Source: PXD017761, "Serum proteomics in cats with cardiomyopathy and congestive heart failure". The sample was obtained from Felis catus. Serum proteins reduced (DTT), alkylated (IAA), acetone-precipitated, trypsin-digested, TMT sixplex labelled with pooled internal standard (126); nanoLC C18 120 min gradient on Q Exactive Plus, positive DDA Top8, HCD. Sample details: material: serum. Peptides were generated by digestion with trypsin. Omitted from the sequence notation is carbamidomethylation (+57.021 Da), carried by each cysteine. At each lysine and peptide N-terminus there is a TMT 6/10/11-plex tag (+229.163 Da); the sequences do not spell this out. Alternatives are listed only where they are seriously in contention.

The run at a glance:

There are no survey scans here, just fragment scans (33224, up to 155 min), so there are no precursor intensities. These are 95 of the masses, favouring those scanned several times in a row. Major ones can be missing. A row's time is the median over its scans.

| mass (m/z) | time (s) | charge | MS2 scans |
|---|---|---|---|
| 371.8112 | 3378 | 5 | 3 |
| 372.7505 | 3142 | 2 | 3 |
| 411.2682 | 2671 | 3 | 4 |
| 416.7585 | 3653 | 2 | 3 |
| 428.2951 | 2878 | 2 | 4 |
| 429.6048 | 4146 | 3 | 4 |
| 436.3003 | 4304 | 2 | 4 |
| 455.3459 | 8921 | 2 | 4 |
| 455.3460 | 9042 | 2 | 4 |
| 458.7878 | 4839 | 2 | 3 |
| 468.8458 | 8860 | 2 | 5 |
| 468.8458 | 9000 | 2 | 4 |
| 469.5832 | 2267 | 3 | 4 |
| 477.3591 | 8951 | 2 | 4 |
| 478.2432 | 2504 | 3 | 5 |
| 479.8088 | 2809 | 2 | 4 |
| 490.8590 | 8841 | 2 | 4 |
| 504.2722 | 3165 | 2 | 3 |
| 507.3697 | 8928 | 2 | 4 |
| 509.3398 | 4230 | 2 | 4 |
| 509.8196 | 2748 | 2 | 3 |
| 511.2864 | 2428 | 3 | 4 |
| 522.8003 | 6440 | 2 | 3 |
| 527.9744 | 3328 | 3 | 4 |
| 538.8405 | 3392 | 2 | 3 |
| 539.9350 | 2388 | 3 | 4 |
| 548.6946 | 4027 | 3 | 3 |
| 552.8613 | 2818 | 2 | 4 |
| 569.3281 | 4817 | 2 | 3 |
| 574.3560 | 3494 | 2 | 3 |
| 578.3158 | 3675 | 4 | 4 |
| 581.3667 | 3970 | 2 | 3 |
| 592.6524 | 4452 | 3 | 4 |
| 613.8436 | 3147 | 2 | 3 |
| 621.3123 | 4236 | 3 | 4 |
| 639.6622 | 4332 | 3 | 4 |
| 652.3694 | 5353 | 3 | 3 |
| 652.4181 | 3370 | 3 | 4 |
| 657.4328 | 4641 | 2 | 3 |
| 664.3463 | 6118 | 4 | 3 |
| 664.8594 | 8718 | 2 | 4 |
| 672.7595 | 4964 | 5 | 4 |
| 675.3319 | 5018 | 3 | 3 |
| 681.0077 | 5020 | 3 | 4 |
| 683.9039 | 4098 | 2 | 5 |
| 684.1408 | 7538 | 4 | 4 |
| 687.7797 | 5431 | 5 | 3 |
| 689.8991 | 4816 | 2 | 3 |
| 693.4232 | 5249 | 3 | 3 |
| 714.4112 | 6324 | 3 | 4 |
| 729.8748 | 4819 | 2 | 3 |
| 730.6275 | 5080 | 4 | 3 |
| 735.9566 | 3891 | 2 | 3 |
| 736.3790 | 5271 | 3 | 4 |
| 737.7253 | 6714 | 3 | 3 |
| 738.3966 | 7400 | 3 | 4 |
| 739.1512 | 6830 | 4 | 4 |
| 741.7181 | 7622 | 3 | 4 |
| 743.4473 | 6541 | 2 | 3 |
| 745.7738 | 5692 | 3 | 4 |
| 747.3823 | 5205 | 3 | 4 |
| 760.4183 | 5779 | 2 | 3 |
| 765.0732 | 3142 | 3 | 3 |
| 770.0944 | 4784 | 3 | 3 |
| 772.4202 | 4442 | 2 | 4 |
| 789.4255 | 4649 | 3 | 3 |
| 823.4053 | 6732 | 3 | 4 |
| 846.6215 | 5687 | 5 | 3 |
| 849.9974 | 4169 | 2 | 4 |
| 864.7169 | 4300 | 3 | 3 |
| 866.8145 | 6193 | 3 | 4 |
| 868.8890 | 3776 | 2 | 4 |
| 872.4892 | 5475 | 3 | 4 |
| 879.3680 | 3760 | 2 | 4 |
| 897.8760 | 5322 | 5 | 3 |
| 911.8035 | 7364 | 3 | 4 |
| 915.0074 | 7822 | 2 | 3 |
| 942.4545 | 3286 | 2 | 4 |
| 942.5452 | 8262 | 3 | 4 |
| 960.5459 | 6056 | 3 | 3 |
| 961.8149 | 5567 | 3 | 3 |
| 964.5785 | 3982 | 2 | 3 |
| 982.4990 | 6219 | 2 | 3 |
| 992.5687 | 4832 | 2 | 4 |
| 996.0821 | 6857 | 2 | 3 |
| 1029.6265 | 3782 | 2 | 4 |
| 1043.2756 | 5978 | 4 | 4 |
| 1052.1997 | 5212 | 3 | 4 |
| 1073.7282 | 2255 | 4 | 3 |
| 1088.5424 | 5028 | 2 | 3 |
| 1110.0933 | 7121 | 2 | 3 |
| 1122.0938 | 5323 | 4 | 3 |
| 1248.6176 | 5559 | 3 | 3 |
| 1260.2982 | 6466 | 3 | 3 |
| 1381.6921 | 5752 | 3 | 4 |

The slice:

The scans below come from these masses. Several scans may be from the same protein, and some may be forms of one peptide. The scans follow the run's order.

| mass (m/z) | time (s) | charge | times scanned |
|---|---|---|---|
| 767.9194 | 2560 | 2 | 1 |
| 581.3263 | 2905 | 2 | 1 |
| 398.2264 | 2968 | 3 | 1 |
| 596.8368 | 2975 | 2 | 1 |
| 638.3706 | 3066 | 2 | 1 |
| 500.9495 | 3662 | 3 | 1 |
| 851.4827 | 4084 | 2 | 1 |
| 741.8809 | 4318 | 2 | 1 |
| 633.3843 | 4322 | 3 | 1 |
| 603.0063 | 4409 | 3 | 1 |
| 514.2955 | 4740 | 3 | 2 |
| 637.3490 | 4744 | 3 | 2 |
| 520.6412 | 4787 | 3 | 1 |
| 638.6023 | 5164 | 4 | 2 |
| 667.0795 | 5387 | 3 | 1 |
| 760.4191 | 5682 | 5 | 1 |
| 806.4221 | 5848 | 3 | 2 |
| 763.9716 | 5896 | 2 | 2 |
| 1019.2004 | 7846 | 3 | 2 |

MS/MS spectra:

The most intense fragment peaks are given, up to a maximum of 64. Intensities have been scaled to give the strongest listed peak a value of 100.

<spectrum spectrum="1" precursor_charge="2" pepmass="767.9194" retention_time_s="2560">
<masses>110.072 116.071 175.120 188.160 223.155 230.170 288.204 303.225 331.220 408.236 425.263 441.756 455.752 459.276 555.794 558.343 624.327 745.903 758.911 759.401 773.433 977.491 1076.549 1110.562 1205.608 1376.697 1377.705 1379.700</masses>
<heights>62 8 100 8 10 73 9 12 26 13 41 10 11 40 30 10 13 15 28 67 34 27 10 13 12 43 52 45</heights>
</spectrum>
Assigned peaks: immonium H (110.072), y1 (175.120), tag ion (230.170), y2 (288.204), a1 (303.225), b1 (331.220), y3-NH3 (408.236), y3 (425.263), b6++ (455.752), b2 (459.276), b8++ (555.794), b3 (558.343), b9++ (624.327), p-H2O++ (758.911), p-NH3++ (759.401), b5 (773.433), y8 (977.491), y9 (1076.549), b8 (1110.562)
Ranking:
* TQVNTHAEHLR - high
Source protein: Apolipoprotein A-IV (APOA4, M3W955)

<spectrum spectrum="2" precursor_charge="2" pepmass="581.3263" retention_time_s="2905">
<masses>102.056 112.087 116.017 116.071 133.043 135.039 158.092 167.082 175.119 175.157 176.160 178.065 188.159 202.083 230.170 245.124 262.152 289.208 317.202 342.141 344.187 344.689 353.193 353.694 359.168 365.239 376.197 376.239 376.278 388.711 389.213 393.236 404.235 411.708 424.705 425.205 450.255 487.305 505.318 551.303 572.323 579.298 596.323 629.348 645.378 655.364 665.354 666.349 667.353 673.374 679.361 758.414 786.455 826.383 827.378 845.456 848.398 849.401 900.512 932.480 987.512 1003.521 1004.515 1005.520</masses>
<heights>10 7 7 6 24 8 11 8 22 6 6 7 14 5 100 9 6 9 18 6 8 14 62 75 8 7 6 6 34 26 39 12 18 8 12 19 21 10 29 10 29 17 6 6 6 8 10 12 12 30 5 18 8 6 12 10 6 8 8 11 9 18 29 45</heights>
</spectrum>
Assigned peaks: immonium R-NH3 (112.087), y1-NH3 (158.092), y1 (175.119), tag ion (230.170), y2-NH3 (245.124), y2 (262.152), a1 (289.208), b1 (317.202), y3-NH3 (359.168), y3 (376.197), a2 (376.239), b2 (404.235), b4 (572.323), a5 (645.378), b5-H2O (655.364), b5 (673.374), y7 (758.414), b6 (786.455), y8 (845.456), b7 (900.512)
Ranking:
* SSPATLNSR - high
Source protein: Trypsin (P00761, Sus scrofa), a common contaminant

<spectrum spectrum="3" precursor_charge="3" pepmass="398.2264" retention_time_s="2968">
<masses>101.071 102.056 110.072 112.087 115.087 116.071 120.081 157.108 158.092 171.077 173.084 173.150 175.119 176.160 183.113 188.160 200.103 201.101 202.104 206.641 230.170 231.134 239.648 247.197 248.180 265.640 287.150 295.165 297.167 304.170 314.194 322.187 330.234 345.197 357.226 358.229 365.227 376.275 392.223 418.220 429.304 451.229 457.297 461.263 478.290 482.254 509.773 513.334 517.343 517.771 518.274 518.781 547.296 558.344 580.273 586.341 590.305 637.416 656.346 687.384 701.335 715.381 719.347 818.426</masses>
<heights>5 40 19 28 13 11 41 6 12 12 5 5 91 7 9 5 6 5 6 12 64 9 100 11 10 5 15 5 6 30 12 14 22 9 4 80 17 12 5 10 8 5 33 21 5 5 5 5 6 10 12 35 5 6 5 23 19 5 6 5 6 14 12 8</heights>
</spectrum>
Assigned peaks: immonium Q (101.071), immonium E (102.056), immonium R-NH3 (112.087), immonium F (120.081), y1-H2O (157.108), y1-NH3 (158.092), y1 (175.119), tag ion (230.170), y3-NH3++ (231.134), y3++ (239.648), y4-H2O++ (295.165), y4++ (304.170), y2-NH3 (314.194), a1 (330.234), b1 (358.229), p-H2O+++ (392.223), y6++ (418.220), a2 (429.304), b2 (457.297), y3-NH3 (461.263), y3 (478.290), b6++ (509.773), a3 (558.344), b3 (586.341), y4-NH3 (590.305), a4 (687.384), b4 (715.381), y5-NH3 (719.347)
Ranking:
* QVEEFRR - high
Source protein: Apolipoprotein A-IV (APOA4, M3W955)

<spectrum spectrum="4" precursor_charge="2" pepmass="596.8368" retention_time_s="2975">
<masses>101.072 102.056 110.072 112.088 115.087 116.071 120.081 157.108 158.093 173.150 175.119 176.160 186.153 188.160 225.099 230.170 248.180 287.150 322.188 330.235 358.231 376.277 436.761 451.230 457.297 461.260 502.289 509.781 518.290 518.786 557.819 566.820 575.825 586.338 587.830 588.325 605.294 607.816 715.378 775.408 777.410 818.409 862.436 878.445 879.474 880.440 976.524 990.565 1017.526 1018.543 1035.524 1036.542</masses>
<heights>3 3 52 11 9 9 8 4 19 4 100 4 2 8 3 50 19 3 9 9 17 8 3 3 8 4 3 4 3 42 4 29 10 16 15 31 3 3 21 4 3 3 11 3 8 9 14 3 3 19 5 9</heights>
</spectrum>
The same neutral mass as scan 3, in a different charge state and at about the same time. Shared peaks include scan 3's b1, b2, b3, b4, b6++ and y1.
Assigned peaks: immonium Q (101.072), immonium E (102.056), immonium R-NH3 (112.088), immonium F (120.081), y1-H2O (157.108), y1-NH3 (158.093), y1 (175.119), tag ion (230.170), a1 (330.235), b1 (358.231), b2 (457.297), y3-NH3 (461.260), b6++ (509.781), b3 (586.338), p-H2O++ (587.830), p-NH3++ (588.325), b4 (715.378), y6-NH3 (818.409), b5 (862.436), b6 (1018.543)
Ranking:
* QVEEFRR - fairly high
Source protein: Apolipoprotein A-IV (APOA4, M3W955)

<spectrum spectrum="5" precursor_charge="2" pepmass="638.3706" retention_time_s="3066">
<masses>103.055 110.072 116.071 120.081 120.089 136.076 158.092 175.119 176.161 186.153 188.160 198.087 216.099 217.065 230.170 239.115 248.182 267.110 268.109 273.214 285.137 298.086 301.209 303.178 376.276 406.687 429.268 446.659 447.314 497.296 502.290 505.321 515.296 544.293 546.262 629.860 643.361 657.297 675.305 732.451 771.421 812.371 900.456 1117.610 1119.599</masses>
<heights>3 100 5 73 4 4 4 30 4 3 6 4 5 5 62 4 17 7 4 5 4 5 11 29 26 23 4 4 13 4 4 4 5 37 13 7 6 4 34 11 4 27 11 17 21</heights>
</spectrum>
Assigned peaks: tag ion (230.170), a1 (273.214), b1 (301.209), y1 (376.276), b2 (429.268), y2 (505.321), b3 (544.293), p-NH3++ (629.860), b4 (643.361), y4 (732.451), b5 (771.421), b6 (900.456)
Ranking:
* AQDVQEK - high
Source protein: Apolipoprotein A-IV (APOA4, M3W955)

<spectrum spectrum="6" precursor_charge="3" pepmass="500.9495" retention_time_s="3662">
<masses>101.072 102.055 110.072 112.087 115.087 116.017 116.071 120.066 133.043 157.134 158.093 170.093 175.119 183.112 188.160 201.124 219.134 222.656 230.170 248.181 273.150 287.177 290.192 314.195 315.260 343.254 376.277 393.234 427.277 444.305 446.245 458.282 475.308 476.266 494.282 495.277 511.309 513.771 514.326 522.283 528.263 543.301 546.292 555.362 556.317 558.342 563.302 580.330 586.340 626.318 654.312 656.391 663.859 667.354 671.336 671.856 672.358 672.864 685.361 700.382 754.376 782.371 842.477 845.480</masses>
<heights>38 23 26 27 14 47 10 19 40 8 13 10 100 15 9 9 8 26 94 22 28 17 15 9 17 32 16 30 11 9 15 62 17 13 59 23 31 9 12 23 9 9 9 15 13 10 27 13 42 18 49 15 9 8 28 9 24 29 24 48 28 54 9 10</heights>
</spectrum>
Assigned peaks: immonium Q (101.072), immonium E (102.055), immonium R-NH3 (112.087), y1-NH3 (158.093), y1 (175.119), y3++ (222.656), tag ion (230.170), y4++ (287.177), y2-NH3 (314.195), a1 (315.260), b1 (343.254), y3-NH3 (427.277), y3 (444.305), b2 (458.282), p-NH3+++ (495.277), y8-NH3++ (513.771), y8++ (522.283), y4-NH3 (556.317), a3 (558.342), b3 (586.340), b9++ (663.859), y5-NH3 (685.361), b4 (700.382)
Ranking:
* IDQNVEELRR - high
Source protein: Apolipoprotein A-IV (APOA4, M3W955)

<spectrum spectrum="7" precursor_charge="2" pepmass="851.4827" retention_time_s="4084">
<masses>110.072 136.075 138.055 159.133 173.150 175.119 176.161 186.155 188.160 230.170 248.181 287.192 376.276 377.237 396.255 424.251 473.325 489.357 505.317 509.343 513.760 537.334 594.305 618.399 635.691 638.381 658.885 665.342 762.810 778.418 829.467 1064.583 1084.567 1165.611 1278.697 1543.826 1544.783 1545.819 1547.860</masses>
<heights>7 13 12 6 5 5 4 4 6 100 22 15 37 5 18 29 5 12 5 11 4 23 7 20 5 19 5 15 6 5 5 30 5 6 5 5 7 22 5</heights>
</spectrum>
Assigned peaks: immonium H (110.072), immonium Y (136.075), tag ion (230.170), b1 (287.192), y1 (376.276), a2 (396.255), b2 (424.251), y2 (489.357), a3 (509.343), b3 (537.334), y3 (618.399), b4 (638.381), y7 (1064.583), b8 (1084.567), y9 (1278.697)
Ranking:
* GHLTPYADELK - high
Source protein: Apolipoprotein A-IV (APOA4, M3W955)

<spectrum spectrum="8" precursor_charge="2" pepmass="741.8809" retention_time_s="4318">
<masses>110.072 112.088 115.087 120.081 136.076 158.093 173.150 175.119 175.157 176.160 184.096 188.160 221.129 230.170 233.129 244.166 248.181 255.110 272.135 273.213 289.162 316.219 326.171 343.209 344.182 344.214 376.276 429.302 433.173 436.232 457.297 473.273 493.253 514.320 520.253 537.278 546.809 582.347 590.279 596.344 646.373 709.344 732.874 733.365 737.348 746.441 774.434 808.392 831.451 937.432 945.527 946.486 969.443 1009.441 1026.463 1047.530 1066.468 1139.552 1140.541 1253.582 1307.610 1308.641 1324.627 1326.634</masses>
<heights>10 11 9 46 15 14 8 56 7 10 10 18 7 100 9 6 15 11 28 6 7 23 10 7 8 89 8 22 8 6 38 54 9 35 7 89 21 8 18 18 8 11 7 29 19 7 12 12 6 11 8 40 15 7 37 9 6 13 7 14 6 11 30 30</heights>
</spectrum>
Assigned peaks: immonium R-NH3 (112.088), immonium F (120.081), immonium Y (136.076), y1-NH3 (158.093), y1 (175.119), tag ion (230.170), y2-NH3 (272.135), y2 (289.162), a1 (316.219), b1 (344.214), a2 (429.302), internal PYGD (433.173), y3 (436.232), b2 (457.297), b3 (514.320), y4-NH3 (520.253), y4 (537.278), p-H2O++ (732.874), p-NH3++ (733.365), a5 (746.441), b5 (774.434), b6 (831.451), b7 (946.486), y8 (969.443), y9-NH3 (1009.441), y9 (1026.463), b8 (1047.530), y10 (1139.552), b10 (1308.641)
Ranking:
* NLGPYGDTFNR - high
Source protein: Apolipoprotein A-IV (APOA4, M3W955)

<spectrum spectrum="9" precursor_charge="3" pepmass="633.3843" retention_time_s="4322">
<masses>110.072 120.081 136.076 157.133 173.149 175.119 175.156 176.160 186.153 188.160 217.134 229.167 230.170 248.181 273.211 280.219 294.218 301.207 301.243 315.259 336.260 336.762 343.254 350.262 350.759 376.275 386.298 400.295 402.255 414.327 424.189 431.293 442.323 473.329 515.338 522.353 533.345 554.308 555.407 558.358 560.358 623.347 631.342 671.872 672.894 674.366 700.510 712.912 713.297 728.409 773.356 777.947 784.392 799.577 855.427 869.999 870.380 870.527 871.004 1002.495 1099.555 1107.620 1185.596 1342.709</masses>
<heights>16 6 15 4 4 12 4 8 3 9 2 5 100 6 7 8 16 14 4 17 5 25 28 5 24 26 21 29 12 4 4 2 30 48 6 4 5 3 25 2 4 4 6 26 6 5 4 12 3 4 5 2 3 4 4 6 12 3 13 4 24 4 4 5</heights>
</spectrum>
Assigned peaks: immonium H (110.072), immonium F (120.081), y1 (175.119), tag ion (230.170), b1++ (294.218), b2++ (350.759), b3++ (400.295), y3-NH3 (424.189), b5++ (522.353), y4 (554.308), b2 (700.510), y6 (784.392), b3 (799.577), y7 (855.427), y8 (1002.495), y9 (1099.555)
Ranking:
* KLVPFATELHER - high
Source protein: Apolipoprotein A-IV (APOA4, M3W955)

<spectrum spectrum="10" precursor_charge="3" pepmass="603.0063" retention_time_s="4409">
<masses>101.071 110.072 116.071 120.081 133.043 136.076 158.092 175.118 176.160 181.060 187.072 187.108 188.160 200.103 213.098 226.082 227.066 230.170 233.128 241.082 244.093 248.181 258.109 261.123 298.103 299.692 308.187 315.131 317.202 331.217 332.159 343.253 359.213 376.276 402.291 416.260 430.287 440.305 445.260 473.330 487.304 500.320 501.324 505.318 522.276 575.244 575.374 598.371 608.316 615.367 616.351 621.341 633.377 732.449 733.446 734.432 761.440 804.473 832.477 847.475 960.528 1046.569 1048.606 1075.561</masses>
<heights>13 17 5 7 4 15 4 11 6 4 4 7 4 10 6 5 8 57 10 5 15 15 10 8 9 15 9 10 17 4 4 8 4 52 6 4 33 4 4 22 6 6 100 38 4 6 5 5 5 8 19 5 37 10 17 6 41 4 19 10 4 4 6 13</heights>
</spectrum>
Compared with scan 5, this peptide measures about 531.27 Da heavier. Recurring here: that scan's y1, y2 and y4. Moved by the same mass: that scan's b1 to 832.477 (b6 here), b2 to 960.528 (b7 here), b3 to 1075.561 (b8 here).
Assigned peaks: immonium Q (101.071), immonium Y (136.076), internal AQ (200.103), tag ion (230.170), internal PY-CO (233.128), internal QD (244.093), internal QE (258.109), internal PY (261.123), y3-H2O++ (308.187), internal AQD (315.131), b1 (317.202), internal APY (332.159), y1 (376.276), a2 (402.291), b2 (430.287), a3 (473.330), y2-H2O (487.304), b3 (501.324), y2 (505.318), internal PYAQD (575.244), b4 (598.371), y3-H2O (615.367), y3-NH3 (616.351), y3 (633.377), y4 (732.449), a5 (733.446), b5 (761.440), b6 (832.477), y5 (847.475), b7 (960.528), y7 (1046.569), b8 (1075.561)
Ranking:
* SLAPYAQDVQEK - high
Source protein: Apolipoprotein A-IV (APOA4, M3W955)

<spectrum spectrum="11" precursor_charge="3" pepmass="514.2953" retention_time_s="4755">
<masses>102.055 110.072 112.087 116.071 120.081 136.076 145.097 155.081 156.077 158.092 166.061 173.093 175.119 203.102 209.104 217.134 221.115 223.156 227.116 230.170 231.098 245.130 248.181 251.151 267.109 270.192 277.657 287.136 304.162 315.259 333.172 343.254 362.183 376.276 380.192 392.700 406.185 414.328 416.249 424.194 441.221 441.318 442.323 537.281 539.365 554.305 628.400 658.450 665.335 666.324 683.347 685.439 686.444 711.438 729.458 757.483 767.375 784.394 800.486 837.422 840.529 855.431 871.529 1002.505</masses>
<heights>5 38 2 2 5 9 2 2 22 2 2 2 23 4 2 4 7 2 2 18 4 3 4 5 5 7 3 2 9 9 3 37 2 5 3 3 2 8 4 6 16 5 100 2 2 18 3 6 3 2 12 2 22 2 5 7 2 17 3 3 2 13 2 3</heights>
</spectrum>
Compared with scan 9, this peptide measures about 357.27 Da lighter. Recurring here: that scan's y1, y4, y6, y7 and y8.
Assigned peaks: immonium E (102.055), immonium H (110.072), immonium R-NH3 (112.087), immonium F (120.081), internal AT-CO (145.097), internal AT-H2O (155.081), y1-NH3 (158.092), internal AT (173.093), y1 (175.119), internal TE-CO (203.102), internal PF-CO (217.134), y3++ (221.115), internal LH-CO (223.156), tag ion (230.170), internal TE (231.098), internal PF (245.130), internal LH (251.151), internal HE (267.109), y4++ (277.657), y2-NH3 (287.136), y2 (304.162), a1 (315.259), y5-H2O++ (333.172), b1 (343.254), internal ELH-H2O (362.183), internal ELH (380.192), y6++ (392.700), a2 (414.328), y3-NH3 (424.194), y3 (441.221), b2 (442.323), y4-NH3 (537.281), y4 (554.305), a4 (658.450), y5-H2O (665.335), y5-NH3 (666.324), y5 (683.347), b4 (686.444), b5 (757.483), y6-NH3 (767.375), y6 (784.394), y7-H2O (837.422), y7 (855.431), y8 (1002.505)
Ranking:
* LVPFATELHER - high
Source protein: Apolipoprotein A-IV (APOA4, M3W955)

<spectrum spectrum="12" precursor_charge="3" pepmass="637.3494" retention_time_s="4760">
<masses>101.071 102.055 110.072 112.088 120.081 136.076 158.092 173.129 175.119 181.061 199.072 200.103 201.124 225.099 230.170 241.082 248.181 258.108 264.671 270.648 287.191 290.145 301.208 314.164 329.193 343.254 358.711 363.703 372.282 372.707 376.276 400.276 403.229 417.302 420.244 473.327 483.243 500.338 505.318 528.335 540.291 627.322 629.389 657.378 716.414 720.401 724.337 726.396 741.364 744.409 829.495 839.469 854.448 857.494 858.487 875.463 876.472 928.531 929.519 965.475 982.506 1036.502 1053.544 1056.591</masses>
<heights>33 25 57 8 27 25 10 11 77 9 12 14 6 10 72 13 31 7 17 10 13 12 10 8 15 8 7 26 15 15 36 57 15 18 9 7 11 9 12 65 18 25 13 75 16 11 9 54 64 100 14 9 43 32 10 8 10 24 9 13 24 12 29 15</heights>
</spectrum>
Assigned peaks: immonium Q (101.071), immonium E (102.055), immonium H (110.072), immonium R-NH3 (112.088), y1-NH3 (158.092), internal SL-CO (173.129), y1 (175.119), internal AQ (200.103), internal SL (201.124), internal SH (225.099), tag ion (230.170), internal QE (258.108), y4++ (270.648), b1 (287.191), y2 (290.145), y5++ (314.164), a2 (372.282), b2 (400.276), y3 (403.229), y8-NH3++ (483.243), a3 (500.338), b3 (528.335), y4 (540.291), y5 (627.322), b4 (657.378), a5 (716.414), y6-NH3 (724.337), b5-H2O (726.396), y6 (741.364), b5 (744.409), a6 (829.495), y7 (854.448), b6 (857.494), b7 (928.531), y8-NH3 (965.475), y8 (982.506), y9 (1053.544), b8 (1056.591)
Ranking:
* GLQESLAQLNSHLDR - high
Source protein: Apolipoprotein A-IV (APOA4, M3W955)

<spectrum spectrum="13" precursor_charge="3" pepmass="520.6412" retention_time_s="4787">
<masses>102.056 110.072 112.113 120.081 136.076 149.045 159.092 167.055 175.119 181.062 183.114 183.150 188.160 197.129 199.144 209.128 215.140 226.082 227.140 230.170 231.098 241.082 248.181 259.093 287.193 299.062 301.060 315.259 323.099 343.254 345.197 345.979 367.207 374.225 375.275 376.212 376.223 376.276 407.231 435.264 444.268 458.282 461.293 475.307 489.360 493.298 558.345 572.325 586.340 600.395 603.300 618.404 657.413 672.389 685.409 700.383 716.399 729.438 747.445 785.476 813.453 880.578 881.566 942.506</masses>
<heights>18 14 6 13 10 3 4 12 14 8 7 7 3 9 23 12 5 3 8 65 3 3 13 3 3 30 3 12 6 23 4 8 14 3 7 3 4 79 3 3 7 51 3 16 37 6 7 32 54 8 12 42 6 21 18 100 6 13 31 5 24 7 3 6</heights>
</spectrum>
Assigned peaks: immonium E (102.056), tag ion (230.170), internal EE-CO (231.098), internal EE-H2O (241.082), internal EE (259.093), a1 (315.259), b1 (343.254), y4++ (374.225), y1 (376.276), b2 (458.282), y2 (489.360), a3 (558.345), b3 (586.340), y3-H2O (600.395), y3 (618.404), a4 (672.389), b4 (700.383), y4-H2O (729.438), y4 (747.445), b6 (942.506)
Ranking:
* IDQNIEELK - high
Source protein: Apolipoprotein A-IV (APOA4, M3W955)

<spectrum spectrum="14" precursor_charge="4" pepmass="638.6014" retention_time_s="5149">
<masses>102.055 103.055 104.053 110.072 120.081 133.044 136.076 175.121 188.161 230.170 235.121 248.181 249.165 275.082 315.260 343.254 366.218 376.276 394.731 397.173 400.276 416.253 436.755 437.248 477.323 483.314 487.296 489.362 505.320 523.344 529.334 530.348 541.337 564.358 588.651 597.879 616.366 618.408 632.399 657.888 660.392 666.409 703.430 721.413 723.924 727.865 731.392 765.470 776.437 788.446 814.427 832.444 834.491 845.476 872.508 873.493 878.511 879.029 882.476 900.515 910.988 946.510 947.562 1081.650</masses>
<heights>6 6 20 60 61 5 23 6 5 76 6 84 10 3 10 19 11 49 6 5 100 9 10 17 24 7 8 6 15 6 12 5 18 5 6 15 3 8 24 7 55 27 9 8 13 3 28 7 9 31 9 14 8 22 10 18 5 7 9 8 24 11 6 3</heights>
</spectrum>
Assigned peaks: none made
Ranking: unassigned

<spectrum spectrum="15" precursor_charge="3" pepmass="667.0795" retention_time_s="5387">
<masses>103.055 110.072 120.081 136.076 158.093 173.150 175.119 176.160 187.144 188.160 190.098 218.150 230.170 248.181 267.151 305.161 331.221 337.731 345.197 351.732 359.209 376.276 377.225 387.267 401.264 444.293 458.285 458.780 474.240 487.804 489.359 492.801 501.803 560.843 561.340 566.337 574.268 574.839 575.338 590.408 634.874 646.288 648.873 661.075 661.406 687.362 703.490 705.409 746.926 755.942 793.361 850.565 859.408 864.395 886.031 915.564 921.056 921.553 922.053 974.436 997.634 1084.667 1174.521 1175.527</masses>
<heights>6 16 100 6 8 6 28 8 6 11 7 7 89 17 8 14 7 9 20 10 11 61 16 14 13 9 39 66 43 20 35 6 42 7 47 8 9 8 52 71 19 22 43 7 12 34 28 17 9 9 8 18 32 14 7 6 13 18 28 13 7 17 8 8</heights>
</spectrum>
Assigned peaks: immonium F (120.081), tag ion (230.170), b1 (345.197), b2++ (351.732), y1 (376.276), b3++ (401.264), b4++ (458.285), y2 (489.359), b5-H2O++ (492.801), b5++ (501.803), b6-H2O++ (566.337), b6++ (575.338), y3 (590.408), b7++ (648.873), p-H2O+++ (661.075), p-NH3+++ (661.406), y4 (703.490), b8++ (705.409), b9-H2O++ (746.926), b9++ (755.942), y5 (850.565), b4 (915.564), y6 (997.634), y7 (1084.667)
Ranking:
* DKVNSFFITLK - high
Source protein: Apolipoprotein A-IV (APOA4, M3W955)

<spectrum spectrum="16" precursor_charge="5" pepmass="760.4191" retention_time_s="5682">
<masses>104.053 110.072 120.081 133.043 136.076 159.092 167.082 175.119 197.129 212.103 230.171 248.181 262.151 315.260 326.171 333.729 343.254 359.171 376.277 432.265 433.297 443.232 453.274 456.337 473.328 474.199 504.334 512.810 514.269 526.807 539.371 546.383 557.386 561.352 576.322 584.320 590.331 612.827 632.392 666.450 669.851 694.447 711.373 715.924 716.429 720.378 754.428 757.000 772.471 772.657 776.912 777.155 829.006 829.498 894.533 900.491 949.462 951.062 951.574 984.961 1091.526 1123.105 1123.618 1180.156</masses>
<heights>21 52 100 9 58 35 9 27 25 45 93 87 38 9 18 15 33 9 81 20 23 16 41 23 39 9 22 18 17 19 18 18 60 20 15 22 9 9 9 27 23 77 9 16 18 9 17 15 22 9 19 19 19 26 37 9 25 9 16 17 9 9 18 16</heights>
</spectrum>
Assigned peaks: none made
Ranking: not identified

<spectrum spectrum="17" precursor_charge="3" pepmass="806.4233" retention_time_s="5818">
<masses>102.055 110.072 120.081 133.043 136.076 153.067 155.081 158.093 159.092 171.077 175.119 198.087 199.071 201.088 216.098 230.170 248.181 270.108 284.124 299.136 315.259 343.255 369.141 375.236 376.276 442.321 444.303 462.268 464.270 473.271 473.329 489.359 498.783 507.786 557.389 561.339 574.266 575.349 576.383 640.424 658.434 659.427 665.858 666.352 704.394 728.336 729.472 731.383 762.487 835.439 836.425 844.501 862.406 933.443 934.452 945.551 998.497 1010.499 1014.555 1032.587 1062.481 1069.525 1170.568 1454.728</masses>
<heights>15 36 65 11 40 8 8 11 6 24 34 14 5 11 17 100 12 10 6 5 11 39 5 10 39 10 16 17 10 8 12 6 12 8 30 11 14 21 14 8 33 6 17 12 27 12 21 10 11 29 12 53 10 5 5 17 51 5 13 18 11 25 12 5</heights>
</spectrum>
Assigned peaks: immonium E (102.055), immonium Y (136.076), y1-NH3 (158.093), y1 (175.119), internal TN-H2O (198.087), internal TN (216.098), tag ion (230.170), a1 (315.259), b1 (343.255), y3 (375.236), b2 (444.303), y4 (462.268), b3 (557.389), y5 (575.349), b4-H2O (640.424), b4 (658.434), y6 (704.394), y13-NH3++ (728.336), b5 (729.472), y7 (835.439), b6 (844.501), b7 (945.551), y8 (998.497), b8-H2O (1014.555), b8 (1032.587), y9 (1069.525)
Ranking:
* LTLTADTSTNTAYMELSSLR - high
Source protein: Ig-like domain-containing protein (A0ABI7X0T6)

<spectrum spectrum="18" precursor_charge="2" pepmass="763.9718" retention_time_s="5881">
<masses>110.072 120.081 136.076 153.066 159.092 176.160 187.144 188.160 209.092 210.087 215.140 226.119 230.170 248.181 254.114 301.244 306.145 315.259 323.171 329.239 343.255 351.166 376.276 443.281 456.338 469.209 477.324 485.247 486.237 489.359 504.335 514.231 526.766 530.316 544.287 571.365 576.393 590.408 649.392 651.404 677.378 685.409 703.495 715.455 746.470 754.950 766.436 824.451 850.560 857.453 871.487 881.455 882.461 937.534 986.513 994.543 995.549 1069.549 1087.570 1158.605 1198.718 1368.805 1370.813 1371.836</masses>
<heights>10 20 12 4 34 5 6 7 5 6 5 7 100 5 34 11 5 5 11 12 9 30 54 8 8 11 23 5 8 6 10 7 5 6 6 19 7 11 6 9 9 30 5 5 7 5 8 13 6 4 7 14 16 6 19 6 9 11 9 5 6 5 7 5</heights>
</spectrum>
Against scan 15, this peptide measures about 472.29 Da lighter. Recurring here: scan 15's y1, y2, y3, y4 and y5. Shifted by that mass: that scan's b4 to 443.281 (b2 here).
Assigned peaks: immonium F (120.081), tag ion (230.170), a1 (301.244), b1 (329.239), y1 (376.276), b2 (443.281), y2 (489.359), b3 (530.316), y3 (590.408), a4 (649.392), b4 (677.378), y4 (703.495), b5 (824.451), y5 (850.560), b6 (937.534)
Ranking:
* VNSFFITLK - high
Source protein: Apolipoprotein A-IV (APOA4, M3W955)

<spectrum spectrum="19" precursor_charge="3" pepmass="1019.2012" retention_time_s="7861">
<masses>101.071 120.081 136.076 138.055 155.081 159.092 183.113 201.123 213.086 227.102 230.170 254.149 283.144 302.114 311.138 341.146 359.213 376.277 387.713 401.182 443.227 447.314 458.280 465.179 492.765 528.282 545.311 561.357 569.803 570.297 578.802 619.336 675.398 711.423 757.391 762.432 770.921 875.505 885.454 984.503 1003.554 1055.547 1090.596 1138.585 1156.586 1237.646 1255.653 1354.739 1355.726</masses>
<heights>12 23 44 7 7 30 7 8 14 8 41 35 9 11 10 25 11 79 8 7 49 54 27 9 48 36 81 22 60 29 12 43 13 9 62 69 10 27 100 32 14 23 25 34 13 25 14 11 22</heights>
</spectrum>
Assigned peaks: immonium Q (101.071), immonium F (120.081), immonium Y (136.076), immonium W (159.092), internal TV-H2O (183.113), internal TV (201.123), internal PD (213.086), tag ion (230.170), internal YF-CO (283.144), internal WD (302.114), internal YF (311.138), internal PDQ (341.146), b1 (359.213), y1 (376.277), internal VWD (401.182), internal QLSN (443.227), y2 (447.314), b2 (458.280), internal WDY (465.179), b3 (545.311), y3 (561.357), y9++ (619.336), y4 (675.398), b5 (757.391), y5 (762.432), y6 (875.505), b6 (885.454), b7 (984.503), y7 (1003.554), b8 (1055.547), y8 (1090.596), b9-H2O (1138.585), b9 (1156.586), b10-H2O (1237.646), b10 (1255.653), b11 (1354.739)
Ranking:
* EVSPDQVATVVWDYFSQLSNNAK - high
Source protein: Apolipoprotein A-IV (APOA4, M3W955)

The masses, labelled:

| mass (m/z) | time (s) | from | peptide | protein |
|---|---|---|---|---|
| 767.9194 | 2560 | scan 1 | TQVNTHAEHLR | APOA4 |
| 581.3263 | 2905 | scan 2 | SSPATLNSR | Trypsin (P00761) of Sus scrofa, a contaminant |
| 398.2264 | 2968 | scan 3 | QVEEFRR | APOA4 |
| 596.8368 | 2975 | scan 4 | QVEEFRR | APOA4 |
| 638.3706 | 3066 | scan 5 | AQDVQEK | APOA4 |
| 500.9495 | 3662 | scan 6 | IDQNVEELRR | APOA4 |
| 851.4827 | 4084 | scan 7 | GHLTPYADELK | APOA4 |
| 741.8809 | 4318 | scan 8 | NLGPYGDTFNR | APOA4 |
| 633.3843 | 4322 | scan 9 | KLVPFATELHER | APOA4 |
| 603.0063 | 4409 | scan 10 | SLAPYAQDVQEK | APOA4 |
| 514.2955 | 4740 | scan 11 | LVPFATELHER | APOA4 |
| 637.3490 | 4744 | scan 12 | GLQESLAQLNSHLDR | APOA4 |
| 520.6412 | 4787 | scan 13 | IDQNIEELK | APOA4 |
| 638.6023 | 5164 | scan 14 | unassigned | - |
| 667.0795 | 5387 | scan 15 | DKVNSFFITLK | APOA4 |
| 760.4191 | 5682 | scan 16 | unassigned | - |
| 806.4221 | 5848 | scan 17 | LTLTADTSTNTAYMELSSLR | Ig-like domain-containing protein (A0ABI7X0T6) |
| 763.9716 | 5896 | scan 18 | VNSFFITLK | APOA4 |
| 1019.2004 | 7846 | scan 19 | EVSPDQVATVVWDYFSQLSNNAK | APOA4 |

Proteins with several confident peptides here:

- Scans 1, 3, 4, 5, 6, 7, 8, 9, 10, 11, 12, 13, 15, 18 and 19: 14 peptides of Apolipoprotein A-IV (APOA4, M3W955). These scans cover residues 21-43, 79-90, 144-154, 190-209, 212-233, 284-316 and 349-359 of its 382 residues.